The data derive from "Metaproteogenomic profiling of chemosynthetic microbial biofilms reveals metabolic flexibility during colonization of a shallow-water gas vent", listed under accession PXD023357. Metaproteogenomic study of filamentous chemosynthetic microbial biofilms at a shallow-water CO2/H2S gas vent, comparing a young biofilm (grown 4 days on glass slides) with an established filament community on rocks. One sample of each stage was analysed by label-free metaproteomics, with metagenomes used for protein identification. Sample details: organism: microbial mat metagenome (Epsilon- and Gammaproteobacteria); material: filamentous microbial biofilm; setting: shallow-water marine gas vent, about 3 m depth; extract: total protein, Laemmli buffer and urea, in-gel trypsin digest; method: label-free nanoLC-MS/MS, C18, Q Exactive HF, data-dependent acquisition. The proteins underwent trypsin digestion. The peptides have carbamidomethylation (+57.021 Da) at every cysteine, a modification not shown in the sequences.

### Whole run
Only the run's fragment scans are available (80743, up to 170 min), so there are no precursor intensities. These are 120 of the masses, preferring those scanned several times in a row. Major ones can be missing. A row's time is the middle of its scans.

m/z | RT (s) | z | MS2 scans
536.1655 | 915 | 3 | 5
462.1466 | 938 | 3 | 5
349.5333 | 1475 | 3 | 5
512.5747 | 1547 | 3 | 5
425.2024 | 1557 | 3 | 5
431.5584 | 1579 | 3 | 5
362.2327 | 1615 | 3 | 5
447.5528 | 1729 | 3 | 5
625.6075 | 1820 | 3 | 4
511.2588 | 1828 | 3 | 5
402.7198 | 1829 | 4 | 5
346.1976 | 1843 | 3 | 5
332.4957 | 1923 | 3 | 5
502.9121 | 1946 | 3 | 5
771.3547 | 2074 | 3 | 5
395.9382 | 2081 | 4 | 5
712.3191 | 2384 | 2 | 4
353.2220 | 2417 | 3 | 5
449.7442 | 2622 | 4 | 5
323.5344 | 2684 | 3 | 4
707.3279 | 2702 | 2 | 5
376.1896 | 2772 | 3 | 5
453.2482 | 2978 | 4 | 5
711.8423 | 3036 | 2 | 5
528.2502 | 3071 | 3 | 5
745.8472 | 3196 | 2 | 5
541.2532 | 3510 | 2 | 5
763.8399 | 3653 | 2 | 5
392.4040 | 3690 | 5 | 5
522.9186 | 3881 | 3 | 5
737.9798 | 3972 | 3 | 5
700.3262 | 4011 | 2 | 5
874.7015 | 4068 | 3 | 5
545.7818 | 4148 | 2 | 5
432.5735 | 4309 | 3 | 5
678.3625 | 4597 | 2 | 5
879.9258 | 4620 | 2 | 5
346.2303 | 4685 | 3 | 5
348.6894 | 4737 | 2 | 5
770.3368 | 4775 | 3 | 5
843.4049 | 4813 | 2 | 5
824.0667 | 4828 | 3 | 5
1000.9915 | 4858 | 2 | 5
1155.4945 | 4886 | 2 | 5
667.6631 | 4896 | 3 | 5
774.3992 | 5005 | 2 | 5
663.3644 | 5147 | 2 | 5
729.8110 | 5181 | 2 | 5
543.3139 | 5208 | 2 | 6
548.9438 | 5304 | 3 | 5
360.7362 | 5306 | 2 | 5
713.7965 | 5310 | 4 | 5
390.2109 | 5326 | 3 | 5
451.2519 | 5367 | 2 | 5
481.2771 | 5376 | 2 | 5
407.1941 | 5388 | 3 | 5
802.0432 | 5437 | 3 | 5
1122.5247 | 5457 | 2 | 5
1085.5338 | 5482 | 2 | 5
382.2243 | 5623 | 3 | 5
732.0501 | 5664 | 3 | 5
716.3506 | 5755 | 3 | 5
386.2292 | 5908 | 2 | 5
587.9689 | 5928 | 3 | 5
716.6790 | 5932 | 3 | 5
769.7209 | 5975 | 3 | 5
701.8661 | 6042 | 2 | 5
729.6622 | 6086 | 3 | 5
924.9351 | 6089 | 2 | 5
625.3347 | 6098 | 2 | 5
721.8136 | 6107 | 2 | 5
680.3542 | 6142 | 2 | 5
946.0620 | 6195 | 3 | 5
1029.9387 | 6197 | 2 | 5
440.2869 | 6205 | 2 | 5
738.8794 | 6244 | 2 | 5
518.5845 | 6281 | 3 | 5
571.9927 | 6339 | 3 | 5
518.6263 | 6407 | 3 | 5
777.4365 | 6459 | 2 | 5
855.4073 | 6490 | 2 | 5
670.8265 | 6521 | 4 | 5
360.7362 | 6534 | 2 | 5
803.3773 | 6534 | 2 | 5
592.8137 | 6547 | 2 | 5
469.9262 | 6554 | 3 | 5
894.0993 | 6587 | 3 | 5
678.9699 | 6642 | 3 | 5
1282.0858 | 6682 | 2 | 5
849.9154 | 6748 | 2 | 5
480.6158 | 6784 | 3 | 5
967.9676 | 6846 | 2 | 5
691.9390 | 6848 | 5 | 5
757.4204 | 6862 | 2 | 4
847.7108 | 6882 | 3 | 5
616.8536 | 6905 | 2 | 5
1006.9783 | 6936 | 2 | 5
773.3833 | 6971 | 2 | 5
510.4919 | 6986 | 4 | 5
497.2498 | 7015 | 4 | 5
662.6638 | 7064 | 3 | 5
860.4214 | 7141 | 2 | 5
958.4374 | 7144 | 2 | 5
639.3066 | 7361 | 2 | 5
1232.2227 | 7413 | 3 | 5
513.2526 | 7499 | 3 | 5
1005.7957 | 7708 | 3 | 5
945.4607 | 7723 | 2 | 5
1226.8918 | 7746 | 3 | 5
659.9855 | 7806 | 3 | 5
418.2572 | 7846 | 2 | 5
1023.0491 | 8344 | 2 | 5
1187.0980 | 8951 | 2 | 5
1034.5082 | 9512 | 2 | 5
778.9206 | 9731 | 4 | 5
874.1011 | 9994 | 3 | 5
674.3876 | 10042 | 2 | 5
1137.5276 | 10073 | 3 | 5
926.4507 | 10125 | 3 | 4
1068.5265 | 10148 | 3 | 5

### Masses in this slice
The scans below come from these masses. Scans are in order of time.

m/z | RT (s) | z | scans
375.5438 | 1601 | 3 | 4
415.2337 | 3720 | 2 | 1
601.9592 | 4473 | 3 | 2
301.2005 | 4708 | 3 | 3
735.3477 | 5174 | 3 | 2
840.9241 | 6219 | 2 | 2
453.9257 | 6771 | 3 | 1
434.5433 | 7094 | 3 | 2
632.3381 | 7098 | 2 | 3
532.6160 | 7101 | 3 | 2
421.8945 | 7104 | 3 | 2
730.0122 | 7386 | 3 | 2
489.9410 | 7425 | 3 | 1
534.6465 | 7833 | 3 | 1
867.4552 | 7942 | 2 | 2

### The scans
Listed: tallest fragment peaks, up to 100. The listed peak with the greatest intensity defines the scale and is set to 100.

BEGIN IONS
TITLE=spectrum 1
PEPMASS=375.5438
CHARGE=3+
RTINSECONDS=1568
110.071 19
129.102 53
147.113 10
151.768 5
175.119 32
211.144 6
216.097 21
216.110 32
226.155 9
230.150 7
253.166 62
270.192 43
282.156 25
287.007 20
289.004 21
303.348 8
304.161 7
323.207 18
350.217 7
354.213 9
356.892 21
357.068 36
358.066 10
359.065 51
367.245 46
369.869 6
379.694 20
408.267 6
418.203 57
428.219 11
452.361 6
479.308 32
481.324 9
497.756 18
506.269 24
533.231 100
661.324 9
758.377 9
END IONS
Labelled peaks: 175.119 = y1 +R, 304.161 = y2 +E, 418.203 = y3 +N, 533.231 = y4 +D, 661.324 = y5 +K, 758.377 = y6 +P, 379.694 = y6++, 428.219 = y7++ +P, 506.269 = y8++ +R, 270.192 = b2 +IR, 367.245 = b3 +P, 354.213 = b6++ +PKD, 497.756 = y8-NH3++, 253.166 = b2-NH3, 350.217 = b3-NH3, 369.869 = p-NH3+++, 226.155 = internal PK, 323.207 = internal PPK, 479.308 = internal RPPK
Peptide matches: {"IRPPKDNER": "99%"}

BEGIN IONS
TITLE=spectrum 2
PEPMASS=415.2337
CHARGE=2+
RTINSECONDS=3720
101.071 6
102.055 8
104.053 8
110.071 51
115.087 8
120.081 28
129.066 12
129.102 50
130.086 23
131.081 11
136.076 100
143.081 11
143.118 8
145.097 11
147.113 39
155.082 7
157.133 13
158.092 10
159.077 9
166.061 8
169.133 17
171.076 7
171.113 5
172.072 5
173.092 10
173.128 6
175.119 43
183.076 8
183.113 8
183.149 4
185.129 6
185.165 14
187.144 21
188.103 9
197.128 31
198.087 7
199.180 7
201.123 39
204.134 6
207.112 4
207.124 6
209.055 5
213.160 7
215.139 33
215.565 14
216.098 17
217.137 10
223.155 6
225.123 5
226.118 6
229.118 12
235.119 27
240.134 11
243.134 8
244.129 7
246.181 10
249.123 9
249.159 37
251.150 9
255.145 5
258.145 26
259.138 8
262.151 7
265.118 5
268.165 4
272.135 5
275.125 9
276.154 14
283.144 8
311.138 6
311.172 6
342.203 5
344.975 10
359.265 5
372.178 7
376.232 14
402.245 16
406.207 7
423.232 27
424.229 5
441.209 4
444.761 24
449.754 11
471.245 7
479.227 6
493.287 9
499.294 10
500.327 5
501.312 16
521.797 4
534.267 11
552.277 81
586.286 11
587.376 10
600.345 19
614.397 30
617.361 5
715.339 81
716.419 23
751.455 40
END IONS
Labelled peaks: nothing assigned
Peptide matches: none found

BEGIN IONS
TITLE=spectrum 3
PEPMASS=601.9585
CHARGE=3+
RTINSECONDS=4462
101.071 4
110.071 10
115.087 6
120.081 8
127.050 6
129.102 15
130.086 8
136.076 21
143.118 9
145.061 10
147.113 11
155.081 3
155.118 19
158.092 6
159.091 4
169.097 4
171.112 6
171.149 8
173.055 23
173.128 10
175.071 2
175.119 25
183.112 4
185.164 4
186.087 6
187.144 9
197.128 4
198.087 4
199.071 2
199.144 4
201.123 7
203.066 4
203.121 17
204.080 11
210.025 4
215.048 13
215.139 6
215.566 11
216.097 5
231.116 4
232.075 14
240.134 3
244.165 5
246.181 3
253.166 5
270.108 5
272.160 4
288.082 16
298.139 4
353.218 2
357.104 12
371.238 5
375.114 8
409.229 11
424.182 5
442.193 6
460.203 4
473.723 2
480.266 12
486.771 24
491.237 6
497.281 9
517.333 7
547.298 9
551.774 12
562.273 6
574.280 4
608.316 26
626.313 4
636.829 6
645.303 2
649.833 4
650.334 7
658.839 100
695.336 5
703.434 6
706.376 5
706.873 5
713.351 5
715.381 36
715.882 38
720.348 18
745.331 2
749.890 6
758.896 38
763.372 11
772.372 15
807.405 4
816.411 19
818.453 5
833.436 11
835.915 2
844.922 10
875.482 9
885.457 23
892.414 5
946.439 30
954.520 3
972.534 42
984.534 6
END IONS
Labelled peaks: 175.119 = y1 +R, 491.237 = y4 +GCV, 562.273 = y5 +A, 720.348 = y7 +GT, 946.439 = y9 +PE, 473.723 = y9++, 551.774 = y10++ +R, 608.316 = y11++ +L, 658.839 = y12++ +T, 715.381 = y13++ +L, 758.896 = y14++ +S, 816.411 = y15++ +D, 844.922 = y16++ +G, 173.055 = b2 +N(deam)G, 288.082 = b3 +D, 375.114 = b4 +S, 158.092 = y1-NH3, 649.833 = y12-H2O++, 706.376 = y13-H2O++, 706.873 = y13-NH3++, 749.890 = y14-H2O++, 807.405 = y15-H2O++, 835.915 = y16-H2O++, 357.104 = b4-H2O, 145.061 = a2, 173.128 = internal SL-CO, 175.071 = internal DS-CO, 183.112 = internal SL-H2O, 187.144 = internal LT-CO, 197.128 = internal LT-H2O, 201.123 = internal SL, 203.066 = internal DS, 215.139 = internal LT, 371.238 = internal TLR, 715.882 = y13++ isotope
Peptide matches: {"N(deam)GDSLTLRPEGTAGCVR": "99%"}

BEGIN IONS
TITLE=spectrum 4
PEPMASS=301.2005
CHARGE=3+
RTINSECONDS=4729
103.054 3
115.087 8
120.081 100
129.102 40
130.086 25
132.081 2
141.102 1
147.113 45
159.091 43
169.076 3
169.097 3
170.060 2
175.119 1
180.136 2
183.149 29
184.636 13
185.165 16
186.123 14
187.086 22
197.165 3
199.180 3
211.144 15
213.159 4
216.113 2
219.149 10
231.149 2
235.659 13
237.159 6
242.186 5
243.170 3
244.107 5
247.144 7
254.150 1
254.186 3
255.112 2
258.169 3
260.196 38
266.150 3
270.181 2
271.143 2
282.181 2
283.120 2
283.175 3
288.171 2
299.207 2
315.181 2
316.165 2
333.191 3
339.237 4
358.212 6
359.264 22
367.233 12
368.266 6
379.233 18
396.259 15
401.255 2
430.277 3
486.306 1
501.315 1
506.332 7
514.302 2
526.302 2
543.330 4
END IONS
Labelled peaks: 147.113 = y1 +K, 260.196 = y2 +L, 359.264 = y3 +V, 180.136 = y3++, 506.332 = y4 +F, 186.123 = b2 +GK, 283.175 = b3 +P, 396.259 = b4 +I, 543.330 = b5 +F, 129.102 = y1-H2O, 130.086 = y1-NH3, 242.186 = y2-H2O, 243.170 = y2-NH3, 169.097 = b2-NH3, 266.150 = b3-NH3, 379.233 = b4-NH3, 526.302 = b5-NH3, 368.266 = a4, 183.149 = internal PI-CO, 185.165 = internal VL-CO, 211.144 = internal PI, 213.159 = internal VL, 219.149 = internal FV-CO, 247.144 = internal FV, 339.237 = internal KPI, 358.212 = internal PIF, 486.306 = internal KPIF, 120.081 = immonium F
Peptide matches: {"GKPIFVLK": "98%"}

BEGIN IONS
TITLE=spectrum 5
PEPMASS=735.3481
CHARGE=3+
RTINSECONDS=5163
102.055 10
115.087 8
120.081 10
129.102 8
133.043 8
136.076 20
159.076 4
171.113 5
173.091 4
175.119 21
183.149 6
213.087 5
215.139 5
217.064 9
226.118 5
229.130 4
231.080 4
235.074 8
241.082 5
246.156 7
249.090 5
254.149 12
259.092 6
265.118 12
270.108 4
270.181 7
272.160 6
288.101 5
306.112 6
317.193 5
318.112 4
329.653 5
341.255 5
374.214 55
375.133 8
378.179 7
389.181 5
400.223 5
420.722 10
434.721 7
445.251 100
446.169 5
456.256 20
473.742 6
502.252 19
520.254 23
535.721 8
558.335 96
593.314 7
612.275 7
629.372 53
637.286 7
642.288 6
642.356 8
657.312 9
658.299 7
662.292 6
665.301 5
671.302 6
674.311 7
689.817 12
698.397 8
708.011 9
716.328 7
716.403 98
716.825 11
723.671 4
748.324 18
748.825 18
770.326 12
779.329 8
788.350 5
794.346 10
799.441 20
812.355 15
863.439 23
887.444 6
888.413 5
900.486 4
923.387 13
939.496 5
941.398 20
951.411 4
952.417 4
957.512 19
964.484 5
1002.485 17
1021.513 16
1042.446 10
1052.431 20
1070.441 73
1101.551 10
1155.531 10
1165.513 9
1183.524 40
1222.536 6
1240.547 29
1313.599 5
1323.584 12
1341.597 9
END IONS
Labelled peaks: 175.119 = y1 +R, 246.156 = y2 +A, 317.193 = y3 +A, 374.214 = y4 +G, 445.251 = y5 +A, 558.335 = y6 +I, 629.372 = y7 +A, 716.403 = y8 +S, 863.439 = y9 +M(ox), 964.484 = y10 +T, 1021.513 = y11 +G, 612.275 = b4, 812.355 = b6 +AE, 941.398 = b7 +E, 1070.441 = b8 +E, 535.721 = b8++, 1183.524 = b9 +L, 1240.547 = b10 +G, 1341.597 = b11 +T, 671.302 = b11++, 229.130 = y2-NH3, 698.397 = y8-H2O, 799.441 = y9-CH4SO, 900.486 = y10-CH4SO, 473.742 = y10-H2O++, 957.512 = y11-CH4SO, 502.252 = y11-H2O++, 665.301 = b5-H2O, 794.346 = b6-H2O, 923.387 = b7-H2O, 1052.431 = b8-H2O, 1165.513 = b9-H2O, 1222.536 = b10-H2O, 1323.584 = b11-H2O, 662.292 = b11-H2O++, 779.329 = b13-H2O++, 102.055 = a1, 265.118 = a2, 1042.446 = a8, 1155.531 = a9, 1313.599 = a11, 159.076 = internal GT, 171.113 = internal LG, 217.064 = internal M(ox)S-H2O, 231.080 = internal TM(ox)-H2O, 235.074 = internal M(ox)S, 241.082 = internal EE-H2O, 249.090 = internal TM(ox), 254.149 = internal LGT-H2O, 259.092 = internal EE, 272.160 = internal LGT, 288.101 = internal GTM(ox)-H2O, 306.112 = internal GTM(ox), 520.254 = internal YRAE, 136.076 = immonium Y
Peptide matches: {"EYYRAEEELGTM(ox)SAIAGAAR": "99%"}

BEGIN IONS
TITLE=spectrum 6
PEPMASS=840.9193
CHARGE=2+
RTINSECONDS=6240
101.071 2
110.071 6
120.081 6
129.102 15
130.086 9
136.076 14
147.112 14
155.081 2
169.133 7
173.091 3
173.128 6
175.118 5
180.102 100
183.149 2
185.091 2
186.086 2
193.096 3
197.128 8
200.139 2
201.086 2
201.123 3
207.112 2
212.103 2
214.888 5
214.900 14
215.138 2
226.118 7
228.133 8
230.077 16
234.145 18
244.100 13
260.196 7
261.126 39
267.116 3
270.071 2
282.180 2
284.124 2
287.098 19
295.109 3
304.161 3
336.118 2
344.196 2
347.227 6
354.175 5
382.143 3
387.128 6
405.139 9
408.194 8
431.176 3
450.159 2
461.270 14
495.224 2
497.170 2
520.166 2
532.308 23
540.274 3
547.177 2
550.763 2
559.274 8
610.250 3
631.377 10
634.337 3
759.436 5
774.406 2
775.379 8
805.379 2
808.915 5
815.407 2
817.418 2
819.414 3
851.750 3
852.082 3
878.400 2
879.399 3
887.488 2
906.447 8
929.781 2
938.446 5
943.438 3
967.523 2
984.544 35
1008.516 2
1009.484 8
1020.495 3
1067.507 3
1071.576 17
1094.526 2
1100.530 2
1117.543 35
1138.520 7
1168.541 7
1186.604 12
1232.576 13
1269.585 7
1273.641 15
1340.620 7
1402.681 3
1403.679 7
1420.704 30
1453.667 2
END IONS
Labelled peaks: 147.112 = y1 +K, 234.145 = y2 +S, 347.227 = y3 +L, 461.270 = y4 +N, 532.308 = y5 +A, 631.377 = y6 +V, 759.436 = y7 +Q, 887.488 = y8 +Q, 984.544 = y9 +P, 1071.576 = y10 +S, 1186.604 = y11 +D, 1273.641 = y12 +S, 1420.704 = y13 +F, 261.126 = b2 +LM(ox), 408.194 = b3 +F, 495.224 = b4 +S, 610.250 = b5 +D, 129.102 = y1-H2O, 130.086 = y1-NH3, 967.523 = y9-NH3, 1402.681 = y13-H2O, 1403.679 = y13-NH3, 197.128 = b2-CH4SO, 344.196 = b3-CH4SO, 808.915 = p-CH4SO++, 354.175 = internal PQQ, 382.143 = internal M(ox)FS, 497.170 = internal M(ox)FSD, 101.071 = immonium Q, 120.081 = immonium F
Peptide matches: {"LM(ox)FSDSPQQVANLSK": "99%"}

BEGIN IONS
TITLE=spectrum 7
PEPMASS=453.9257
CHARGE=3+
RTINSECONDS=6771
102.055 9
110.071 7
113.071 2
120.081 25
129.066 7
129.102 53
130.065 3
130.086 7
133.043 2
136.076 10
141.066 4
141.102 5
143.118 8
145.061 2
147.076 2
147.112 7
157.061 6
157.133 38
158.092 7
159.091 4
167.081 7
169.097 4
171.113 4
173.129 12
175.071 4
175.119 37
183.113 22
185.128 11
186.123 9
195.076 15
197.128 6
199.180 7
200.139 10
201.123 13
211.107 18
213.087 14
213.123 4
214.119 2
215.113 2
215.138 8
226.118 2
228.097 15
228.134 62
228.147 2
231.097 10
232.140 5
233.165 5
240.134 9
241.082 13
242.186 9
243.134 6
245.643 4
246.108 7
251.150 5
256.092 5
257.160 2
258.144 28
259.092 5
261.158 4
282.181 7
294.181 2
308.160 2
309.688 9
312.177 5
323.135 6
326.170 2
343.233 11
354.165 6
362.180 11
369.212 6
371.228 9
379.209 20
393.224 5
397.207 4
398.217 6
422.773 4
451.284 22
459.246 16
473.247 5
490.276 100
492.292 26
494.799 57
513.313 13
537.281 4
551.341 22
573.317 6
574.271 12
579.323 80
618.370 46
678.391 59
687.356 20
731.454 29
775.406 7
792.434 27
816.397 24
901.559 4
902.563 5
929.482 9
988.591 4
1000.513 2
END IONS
Labelled peaks: 175.119 = y1 +R, 393.224 = y3 +AF, 490.276 = y4 +P, 245.643 = y4++, 618.370 = y5 +K, 309.688 = y5++, 731.454 = y6 +I, 422.773 = y7++ +L, 901.559 = y8 +G, 451.284 = y8++, 988.591 = y9 +S, 494.799 = y9++, 551.341 = y10++ +L, 259.092 = b2 +EE, 158.092 = y1-NH3, 473.247 = y4-NH3, 241.082 = b2-H2O, 354.165 = b3-H2O, 102.055 = a1, 231.097 = a2, 240.134 = internal LSG-H2O, 258.144 = internal LSG, 371.228 = internal LSGL, 120.081 = immonium F
Peptide matches: {"EELSGLIKPAFR": "99%"}

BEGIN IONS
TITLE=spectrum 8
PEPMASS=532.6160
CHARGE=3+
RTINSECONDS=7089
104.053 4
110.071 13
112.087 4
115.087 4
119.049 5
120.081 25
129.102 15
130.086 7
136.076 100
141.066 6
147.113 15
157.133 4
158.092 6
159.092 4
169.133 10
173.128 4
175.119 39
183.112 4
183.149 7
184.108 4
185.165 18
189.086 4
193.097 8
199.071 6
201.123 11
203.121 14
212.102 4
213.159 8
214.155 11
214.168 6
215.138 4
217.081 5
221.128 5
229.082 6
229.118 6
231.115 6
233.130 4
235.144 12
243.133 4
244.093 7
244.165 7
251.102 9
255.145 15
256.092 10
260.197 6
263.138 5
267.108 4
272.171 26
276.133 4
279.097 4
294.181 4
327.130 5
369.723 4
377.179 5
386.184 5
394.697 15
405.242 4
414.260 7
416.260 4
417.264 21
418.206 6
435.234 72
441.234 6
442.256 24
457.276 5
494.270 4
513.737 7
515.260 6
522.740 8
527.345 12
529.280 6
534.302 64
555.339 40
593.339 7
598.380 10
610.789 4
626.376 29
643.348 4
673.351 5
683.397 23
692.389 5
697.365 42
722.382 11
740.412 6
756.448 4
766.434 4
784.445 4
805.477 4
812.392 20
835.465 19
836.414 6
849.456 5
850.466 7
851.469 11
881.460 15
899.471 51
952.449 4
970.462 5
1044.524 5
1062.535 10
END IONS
Labelled peaks: 175.119 = y1 +R, 272.171 = y2 +P, 435.234 = y3 +Y, 534.302 = y4 +V, 697.365 = y5 +Y, 812.392 = y6 +D, 970.462 = y8 +GT, 442.256 = b3 +RWV, 555.339 = b4 +L, 626.376 = b5 +A, 683.397 = b6 +G, 784.445 = b7 +T, 899.471 = b8 +D, 1062.535 = b9 +Y, 158.092 = y1-NH3, 255.145 = y2-NH3, 418.206 = y3-NH3, 952.449 = y8-H2O, 766.434 = b7-H2O, 881.460 = b8-H2O, 441.234 = b8-H2O++, 1044.524 = b9-H2O, 414.260 = a3, 527.345 = a4, 598.380 = a5, 756.448 = a7, 185.165 = internal VL-CO, 189.086 = internal TD-CO, 199.071 = internal TD-H2O, 213.159 = internal VL, 217.081 = internal TD, 235.144 = internal YV-CO, 251.102 = internal DY-CO, 263.138 = internal YV, 279.097 = internal DY, 112.087 = immonium R-NH3, 136.076 = immonium Y, 159.092 = immonium W
Peptide matches: {"RWVLAGTDYVYPR": "99%"}

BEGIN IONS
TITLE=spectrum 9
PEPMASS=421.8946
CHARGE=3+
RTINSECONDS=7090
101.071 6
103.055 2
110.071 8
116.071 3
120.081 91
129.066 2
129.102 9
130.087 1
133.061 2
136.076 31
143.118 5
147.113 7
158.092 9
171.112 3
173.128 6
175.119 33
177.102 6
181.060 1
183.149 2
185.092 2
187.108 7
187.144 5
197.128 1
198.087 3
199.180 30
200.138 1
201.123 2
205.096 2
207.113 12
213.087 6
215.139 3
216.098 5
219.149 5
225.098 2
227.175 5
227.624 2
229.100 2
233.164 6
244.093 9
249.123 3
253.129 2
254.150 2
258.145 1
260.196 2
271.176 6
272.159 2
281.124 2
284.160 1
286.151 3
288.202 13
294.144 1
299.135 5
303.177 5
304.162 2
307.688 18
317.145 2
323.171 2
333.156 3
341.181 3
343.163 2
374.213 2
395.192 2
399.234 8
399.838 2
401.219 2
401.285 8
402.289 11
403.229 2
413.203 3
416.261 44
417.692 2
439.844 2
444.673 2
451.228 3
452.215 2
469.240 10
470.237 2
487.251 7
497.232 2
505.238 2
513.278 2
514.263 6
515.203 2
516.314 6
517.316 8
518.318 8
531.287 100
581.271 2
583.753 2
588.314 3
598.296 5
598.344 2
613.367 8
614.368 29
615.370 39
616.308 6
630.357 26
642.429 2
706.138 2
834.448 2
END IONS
Labelled peaks: 175.119 = y1 +R, 288.202 = y2 +L, 416.261 = y3 +Q, 531.287 = y4 +D, 630.357 = y5 +V, 834.448 = y7 +GF, 216.098 = b2 +QS, 317.145 = b3 +T, 487.251 = b5 +LG, 158.092 = y1-NH3, 271.176 = y2-NH3, 399.234 = y3-NH3, 513.278 = y4-H2O, 514.263 = y4-NH3, 198.087 = b2-H2O, 299.135 = b3-H2O, 413.203 = b4-NH3, 469.240 = b5-H2O, 616.308 = b6-H2O, 101.071 = a1, 143.118 = internal LG-CO, 171.112 = internal LG, 177.102 = internal GF-CO, 187.144 = internal TL-CO, 197.128 = internal TL-H2O, 205.096 = internal GF, 215.139 = internal TL, 244.093 = internal DQ, 254.150 = internal TLG-H2O, 272.159 = internal TLG, 343.163 = internal VDQ, 120.081 = immonium F
Peptide matches: {"QSTLGFVDQLR": "99%"}

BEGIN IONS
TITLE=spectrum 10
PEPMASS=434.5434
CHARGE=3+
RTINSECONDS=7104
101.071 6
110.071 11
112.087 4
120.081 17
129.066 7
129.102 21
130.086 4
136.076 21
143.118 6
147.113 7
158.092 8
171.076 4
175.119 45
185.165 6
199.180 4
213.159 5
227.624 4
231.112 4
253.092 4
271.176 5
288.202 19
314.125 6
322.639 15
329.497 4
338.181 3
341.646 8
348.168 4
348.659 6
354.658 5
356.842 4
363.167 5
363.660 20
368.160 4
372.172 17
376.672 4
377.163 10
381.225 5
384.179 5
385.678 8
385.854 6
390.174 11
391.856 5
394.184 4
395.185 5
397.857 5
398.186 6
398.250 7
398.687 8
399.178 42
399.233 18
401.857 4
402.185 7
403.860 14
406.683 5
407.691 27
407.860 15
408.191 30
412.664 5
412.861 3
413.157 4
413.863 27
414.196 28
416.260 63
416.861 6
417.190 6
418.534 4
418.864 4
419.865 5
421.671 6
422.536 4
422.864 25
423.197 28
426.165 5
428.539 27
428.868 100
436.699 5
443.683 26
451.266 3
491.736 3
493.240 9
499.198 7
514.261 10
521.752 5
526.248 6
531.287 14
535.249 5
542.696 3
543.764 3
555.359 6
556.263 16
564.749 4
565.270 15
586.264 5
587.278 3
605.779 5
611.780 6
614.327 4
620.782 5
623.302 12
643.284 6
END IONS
Relative to scan 9, this peptide measures about 37.95 Da heavier. The peaks in common include scan 9's y1, y2 and y3.
Labelled peaks: 175.119 = y1 +R, 288.202 = y2 +L, 416.260 = y3 +Q, 408.191 = y6++ +FVD(ca), 436.699 = y7++ +G, 493.240 = y8++ +L, 543.764 = y9++ +T, 587.278 = y10++ +S, 391.856 = y10+++, 158.092 = y1-NH3, 271.176 = y2-NH3, 398.250 = y3-H2O, 399.233 = y3-NH3, 535.249 = y9-NH3++, 101.071 = a1, 428.539 = p-H2O+++, 428.868 = p-NH3+++, 112.087 = immonium R-NH3, 120.081 = immonium F
Peptide matches: {"QSTLGFVDQLR + a calcium ion in place of two protons (+37.947 Da) (site open)": "90%"}

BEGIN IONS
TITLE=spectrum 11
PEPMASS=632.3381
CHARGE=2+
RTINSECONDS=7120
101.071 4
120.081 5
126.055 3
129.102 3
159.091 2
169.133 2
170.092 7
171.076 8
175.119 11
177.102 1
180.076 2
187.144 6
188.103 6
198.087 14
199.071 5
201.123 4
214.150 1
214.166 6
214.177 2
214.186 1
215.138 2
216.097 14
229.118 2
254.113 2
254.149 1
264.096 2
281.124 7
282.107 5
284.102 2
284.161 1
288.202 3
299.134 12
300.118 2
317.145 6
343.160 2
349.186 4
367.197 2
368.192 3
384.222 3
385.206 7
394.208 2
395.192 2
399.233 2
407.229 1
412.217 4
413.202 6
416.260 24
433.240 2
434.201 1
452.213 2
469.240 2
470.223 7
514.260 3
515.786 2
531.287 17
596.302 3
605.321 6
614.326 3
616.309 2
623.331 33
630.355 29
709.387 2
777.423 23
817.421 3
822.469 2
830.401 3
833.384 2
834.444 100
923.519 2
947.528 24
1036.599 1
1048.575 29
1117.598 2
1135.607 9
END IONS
Same neutral mass as scan 9, in a different charge state. The peaks in common include scan 9's b2, b3, y1, y2, y3, y4, y5 and y7.
Labelled peaks: 175.119 = y1 +R, 288.202 = y2 +L, 416.260 = y3 +Q, 531.287 = y4 +D, 630.355 = y5 +V, 777.423 = y6 +F, 834.444 = y7 +G, 947.528 = y8 +L, 1048.575 = y9 +T, 1135.607 = y10 +S, 216.097 = b2 +QS, 317.145 = b3 +T, 399.233 = y3-NH3, 514.260 = y4-NH3, 817.421 = y7-NH3, 515.786 = y9-H2O++, 1117.598 = y10-H2O, 198.087 = b2-H2O, 199.071 = b2-NH3, 299.134 = b3-H2O, 300.118 = b3-NH3, 412.217 = b4-H2O, 413.202 = b4-NH3, 469.240 = b5-H2O, 470.223 = b5-NH3, 616.309 = b6-H2O, 830.401 = b8-H2O, 101.071 = a1, 188.103 = a2, 623.331 = p-H2O++, 187.144 = internal TL-CO, 215.138 = internal TL, 343.160 = internal VDQ, 120.081 = immonium F
Peptide matches: {"QSTLGFVDQLR": "99%"}

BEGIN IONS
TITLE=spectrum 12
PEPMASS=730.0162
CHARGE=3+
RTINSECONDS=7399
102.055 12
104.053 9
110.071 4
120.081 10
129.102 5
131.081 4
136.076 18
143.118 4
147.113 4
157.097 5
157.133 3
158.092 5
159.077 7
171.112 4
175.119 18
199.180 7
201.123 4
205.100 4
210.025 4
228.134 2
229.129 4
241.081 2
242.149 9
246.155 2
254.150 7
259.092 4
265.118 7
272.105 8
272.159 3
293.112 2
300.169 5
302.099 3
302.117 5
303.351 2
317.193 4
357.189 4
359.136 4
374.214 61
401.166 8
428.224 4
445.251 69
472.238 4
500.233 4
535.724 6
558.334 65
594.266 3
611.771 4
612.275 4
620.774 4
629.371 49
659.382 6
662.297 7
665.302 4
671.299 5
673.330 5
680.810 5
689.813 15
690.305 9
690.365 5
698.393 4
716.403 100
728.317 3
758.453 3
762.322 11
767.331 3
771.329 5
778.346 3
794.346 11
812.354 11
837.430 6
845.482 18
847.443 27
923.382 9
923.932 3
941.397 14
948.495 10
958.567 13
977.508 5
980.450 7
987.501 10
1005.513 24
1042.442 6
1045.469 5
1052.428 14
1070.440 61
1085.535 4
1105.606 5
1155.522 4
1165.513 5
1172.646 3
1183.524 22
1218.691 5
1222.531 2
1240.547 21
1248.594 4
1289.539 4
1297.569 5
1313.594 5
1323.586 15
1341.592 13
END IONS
Relative to scan 5, the neutral mass is about 16.00 Da lighter. Recurring here: that scan's y1, y2, y3, y4, y5, y6, y7 and y8. Moved by the same mass: scan 5's y9 to 847.443, y10 to 948.495, y11 to 1005.513.
Labelled peaks: 175.119 = y1 +R, 246.155 = y2 +A, 317.193 = y3 +A, 374.214 = y4 +G, 445.251 = y5 +A, 558.334 = y6 +I, 629.371 = y7 +A, 716.403 = y8 +S, 847.443 = y9 +M, 948.495 = y10 +T, 1005.513 = y11 +G, 293.112 = b2 +EY, 612.275 = b4 +YR, 812.354 = b6 +AE, 941.397 = b7 +E, 1070.440 = b8 +E, 535.724 = b8++, 1183.524 = b9 +L, 1240.547 = b10 +G, 620.774 = b10++, 1341.592 = b11 +T, 671.299 = b11++, 158.092 = y1-NH3, 229.129 = y2-NH3, 300.169 = y3-NH3, 357.189 = y4-NH3, 428.224 = y5-NH3, 698.393 = y8-H2O, 987.501 = y11-H2O, 594.266 = b4-H2O, 665.302 = b5-H2O, 794.346 = b6-H2O, 923.382 = b7-H2O, 1052.428 = b8-H2O, 1165.513 = b9-H2O, 1222.531 = b10-H2O, 611.771 = b10-H2O++, 1323.586 = b11-H2O, 662.297 = b11-H2O++, 771.329 = b13-H2O++, 102.055 = a1, 265.118 = a2, 1042.442 = a8, 1155.522 = a9, 1313.594 = a11, 131.081 = internal GT-CO, 143.118 = internal LG-CO, 159.077 = internal GT, 171.112 = internal LG, 241.081 = internal EE-H2O, 242.149 = internal IAG, 254.150 = internal LGT-H2O, 259.092 = internal EE, 272.159 = internal LGT, 104.053 = immonium M, 136.076 = immonium Y
Peptide matches: {"EYYRAEEELGTMSAIAGAAR": "99%"}

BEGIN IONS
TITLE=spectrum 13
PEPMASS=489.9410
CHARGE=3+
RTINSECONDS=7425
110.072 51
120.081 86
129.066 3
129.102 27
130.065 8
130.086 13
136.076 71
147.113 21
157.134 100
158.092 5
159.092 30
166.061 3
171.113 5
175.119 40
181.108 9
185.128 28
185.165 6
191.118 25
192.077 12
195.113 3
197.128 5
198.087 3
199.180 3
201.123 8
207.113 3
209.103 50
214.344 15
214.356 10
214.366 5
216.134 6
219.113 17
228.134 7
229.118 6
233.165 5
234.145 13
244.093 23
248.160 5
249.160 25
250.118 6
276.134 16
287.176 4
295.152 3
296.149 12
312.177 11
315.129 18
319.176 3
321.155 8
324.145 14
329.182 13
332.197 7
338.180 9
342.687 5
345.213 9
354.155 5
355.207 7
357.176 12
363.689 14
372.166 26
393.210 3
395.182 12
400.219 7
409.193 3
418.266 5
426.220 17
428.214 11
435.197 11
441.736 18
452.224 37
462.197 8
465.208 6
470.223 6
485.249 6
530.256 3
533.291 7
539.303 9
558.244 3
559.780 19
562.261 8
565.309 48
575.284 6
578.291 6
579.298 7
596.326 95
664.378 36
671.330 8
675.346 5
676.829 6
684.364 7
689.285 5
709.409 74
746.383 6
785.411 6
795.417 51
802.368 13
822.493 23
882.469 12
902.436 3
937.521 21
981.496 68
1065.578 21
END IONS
Labelled peaks: 175.119 = y1 +R, 312.177 = y2 +H, 426.220 = y3 +N, 539.303 = y4 +I, 596.326 = y5 +G, 709.409 = y6 +I, 355.207 = y6++, 822.493 = y7 +I, 937.521 = y8 +D, 1065.578 = y10 +GA, 533.291 = y10++, 185.128 = b2 +AI, 332.197 = b3 +F, 158.092 = y1-NH3, 295.152 = y2-NH3, 409.193 = y3-NH3, 579.298 = y5-NH3, 157.134 = a2, 244.093 = internal GAD, 276.134 = internal FAG, 315.129 = internal AGAD, 357.176 = internal GADI, 110.072 = immonium H, 120.081 = immonium F
Peptide matches: {"AIFAGADIIGINHR": "99%"}

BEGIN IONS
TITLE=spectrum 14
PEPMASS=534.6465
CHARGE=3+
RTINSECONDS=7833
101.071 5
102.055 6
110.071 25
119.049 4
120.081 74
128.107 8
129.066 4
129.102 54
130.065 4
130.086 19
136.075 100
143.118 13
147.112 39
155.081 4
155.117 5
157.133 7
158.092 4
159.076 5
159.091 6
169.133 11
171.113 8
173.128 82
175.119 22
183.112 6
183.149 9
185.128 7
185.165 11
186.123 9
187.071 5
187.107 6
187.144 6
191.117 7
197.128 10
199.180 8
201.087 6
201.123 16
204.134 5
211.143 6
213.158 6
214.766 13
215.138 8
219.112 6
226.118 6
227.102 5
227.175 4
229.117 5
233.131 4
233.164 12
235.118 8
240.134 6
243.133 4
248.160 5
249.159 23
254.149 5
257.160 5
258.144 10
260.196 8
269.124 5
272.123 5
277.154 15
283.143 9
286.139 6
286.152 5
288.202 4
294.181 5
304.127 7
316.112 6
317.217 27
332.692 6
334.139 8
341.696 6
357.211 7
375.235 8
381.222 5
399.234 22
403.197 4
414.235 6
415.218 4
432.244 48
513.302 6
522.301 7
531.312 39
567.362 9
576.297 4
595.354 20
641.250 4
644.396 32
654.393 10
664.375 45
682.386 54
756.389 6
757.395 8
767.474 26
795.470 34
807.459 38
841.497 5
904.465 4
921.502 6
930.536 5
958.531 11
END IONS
Labelled peaks: 147.112 = y1 +K, 260.196 = y2 +I, 317.217 = y3 +G, 432.244 = y4 +N(deam), 531.312 = y5 +V, 644.396 = y6 +L, 807.459 = y7 +Y, 286.152 = b2 +ER, 399.234 = b3 +I, 595.354 = b5 +PV, 682.386 = b6 +S, 341.696 = b6++, 795.470 = b7 +I, 958.531 = b8 +Y, 129.102 = y1-H2O, 130.086 = y1-NH3, 414.235 = y4-H2O, 415.218 = y4-NH3, 269.124 = b2-NH3, 381.222 = b3-H2O, 191.117 = b3-H2O++, 240.134 = b4-NH3++, 664.375 = b6-H2O, 332.692 = b6-H2O++, 102.055 = a1, 567.362 = a5, 654.393 = a6, 767.474 = a7, 930.536 = a8, 143.118 = internal GI-CO, 169.133 = internal PV-CO, 171.113 = internal GI, 173.128 = internal SI-CO, 183.112 = internal SI-H2O, 183.149 = internal IP-CO, 185.165 = internal LV-CO, 187.107 = internal VS, 197.128 = internal PV, 201.123 = internal SI, 211.143 = internal IP, 213.158 = internal LV, 249.159 = internal IY-CO, 272.123 = internal VN(deam)G, 277.154 = internal IY, 286.139 = internal N(deam)GI, 136.075 = immonium Y
Peptide matches: {"ERIPVSIYLVN(deam)GIK": "99%"}

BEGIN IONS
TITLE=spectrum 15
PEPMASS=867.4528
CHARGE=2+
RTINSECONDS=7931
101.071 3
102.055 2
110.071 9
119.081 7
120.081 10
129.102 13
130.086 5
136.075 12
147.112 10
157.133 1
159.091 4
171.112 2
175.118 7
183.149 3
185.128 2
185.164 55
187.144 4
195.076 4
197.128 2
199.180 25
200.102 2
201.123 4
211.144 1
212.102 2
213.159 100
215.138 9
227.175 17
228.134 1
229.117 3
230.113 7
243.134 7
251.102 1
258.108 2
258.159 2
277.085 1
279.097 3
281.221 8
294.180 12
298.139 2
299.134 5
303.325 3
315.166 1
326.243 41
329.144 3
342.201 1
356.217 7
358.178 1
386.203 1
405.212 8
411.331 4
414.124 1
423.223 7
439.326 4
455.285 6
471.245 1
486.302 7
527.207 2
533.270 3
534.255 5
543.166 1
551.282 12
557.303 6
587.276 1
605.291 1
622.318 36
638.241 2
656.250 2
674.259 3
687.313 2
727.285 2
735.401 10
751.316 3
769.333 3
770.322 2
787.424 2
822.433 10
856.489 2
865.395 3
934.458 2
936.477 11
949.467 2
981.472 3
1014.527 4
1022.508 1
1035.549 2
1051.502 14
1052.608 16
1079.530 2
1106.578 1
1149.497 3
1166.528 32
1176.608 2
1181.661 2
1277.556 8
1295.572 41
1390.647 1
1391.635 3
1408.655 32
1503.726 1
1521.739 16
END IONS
Labelled peaks: 147.112 = y1 +K, 294.180 = y2 +F, 423.223 = y3 +E, 551.282 = y4 +Q, 622.318 = y5 +A, 735.401 = y6 +I, 822.433 = y7 +S, 936.477 = y8 +N, 1051.502 = y9 +D, 1166.528 = y10 +D, 1295.572 = y11 +E, 1408.655 = y12 +L, 1521.739 = y13 +I, 213.159 = b2 +IV, 326.243 = b3 +I, 439.326 = b4 +L, 129.102 = y1-H2O, 130.086 = y1-NH3, 405.212 = y3-H2O, 533.270 = y4-H2O, 534.255 = y4-NH3, 605.291 = y5-NH3, 1149.497 = y10-NH3, 1277.556 = y11-H2O, 1390.647 = y12-H2O, 1391.635 = y12-NH3, 1503.726 = y13-H2O, 185.164 = a2, 411.331 = a4, 157.133 = internal IA-CO, 185.128 = internal IA, 199.180 = internal IL-CO, 200.102 = internal AQ, 201.123 = internal SI, 215.138 = internal LE-CO, 227.175 = internal IL, 230.113 = internal QE-CO, 243.134 = internal LE, 258.108 = internal QE, 315.166 = internal NSI, 329.144 = internal AQE, 356.217 = internal ILE, 386.203 = internal NSIA, 455.285 = internal VILE, 471.245 = internal ILED, 101.071 = immonium Q, 102.055 = immonium E, 120.081 = immonium F
Peptide matches: {"IVILEDDNSIAQEFK": "99%"}

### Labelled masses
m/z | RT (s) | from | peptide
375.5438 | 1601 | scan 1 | IRPPKDNER
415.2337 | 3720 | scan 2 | no label
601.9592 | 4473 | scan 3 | N(deam)GDSLTLRPEGTAGCVR
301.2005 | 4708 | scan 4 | GKPIFVLK
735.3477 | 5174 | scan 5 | EYYRAEEELGTM(ox)SAIAGAAR
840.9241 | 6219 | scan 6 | LM(ox)FSDSPQQVANLSK
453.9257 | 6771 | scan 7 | EELSGLIKPAFR
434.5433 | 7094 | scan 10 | QSTLGFVDQLR with a calcium ion in place of two protons (+37.947 Da); the site is not settled
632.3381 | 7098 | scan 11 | QSTLGFVDQLR
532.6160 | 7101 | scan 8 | RWVLAGTDYVYPR
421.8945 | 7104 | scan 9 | QSTLGFVDQLR
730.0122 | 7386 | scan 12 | EYYRAEEELGTMSAIAGAAR
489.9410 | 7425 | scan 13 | AIFAGADIIGINHR
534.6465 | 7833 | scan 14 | ERIPVSIYLVN(deam)GIK
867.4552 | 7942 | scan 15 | IVILEDDNSIAQEFK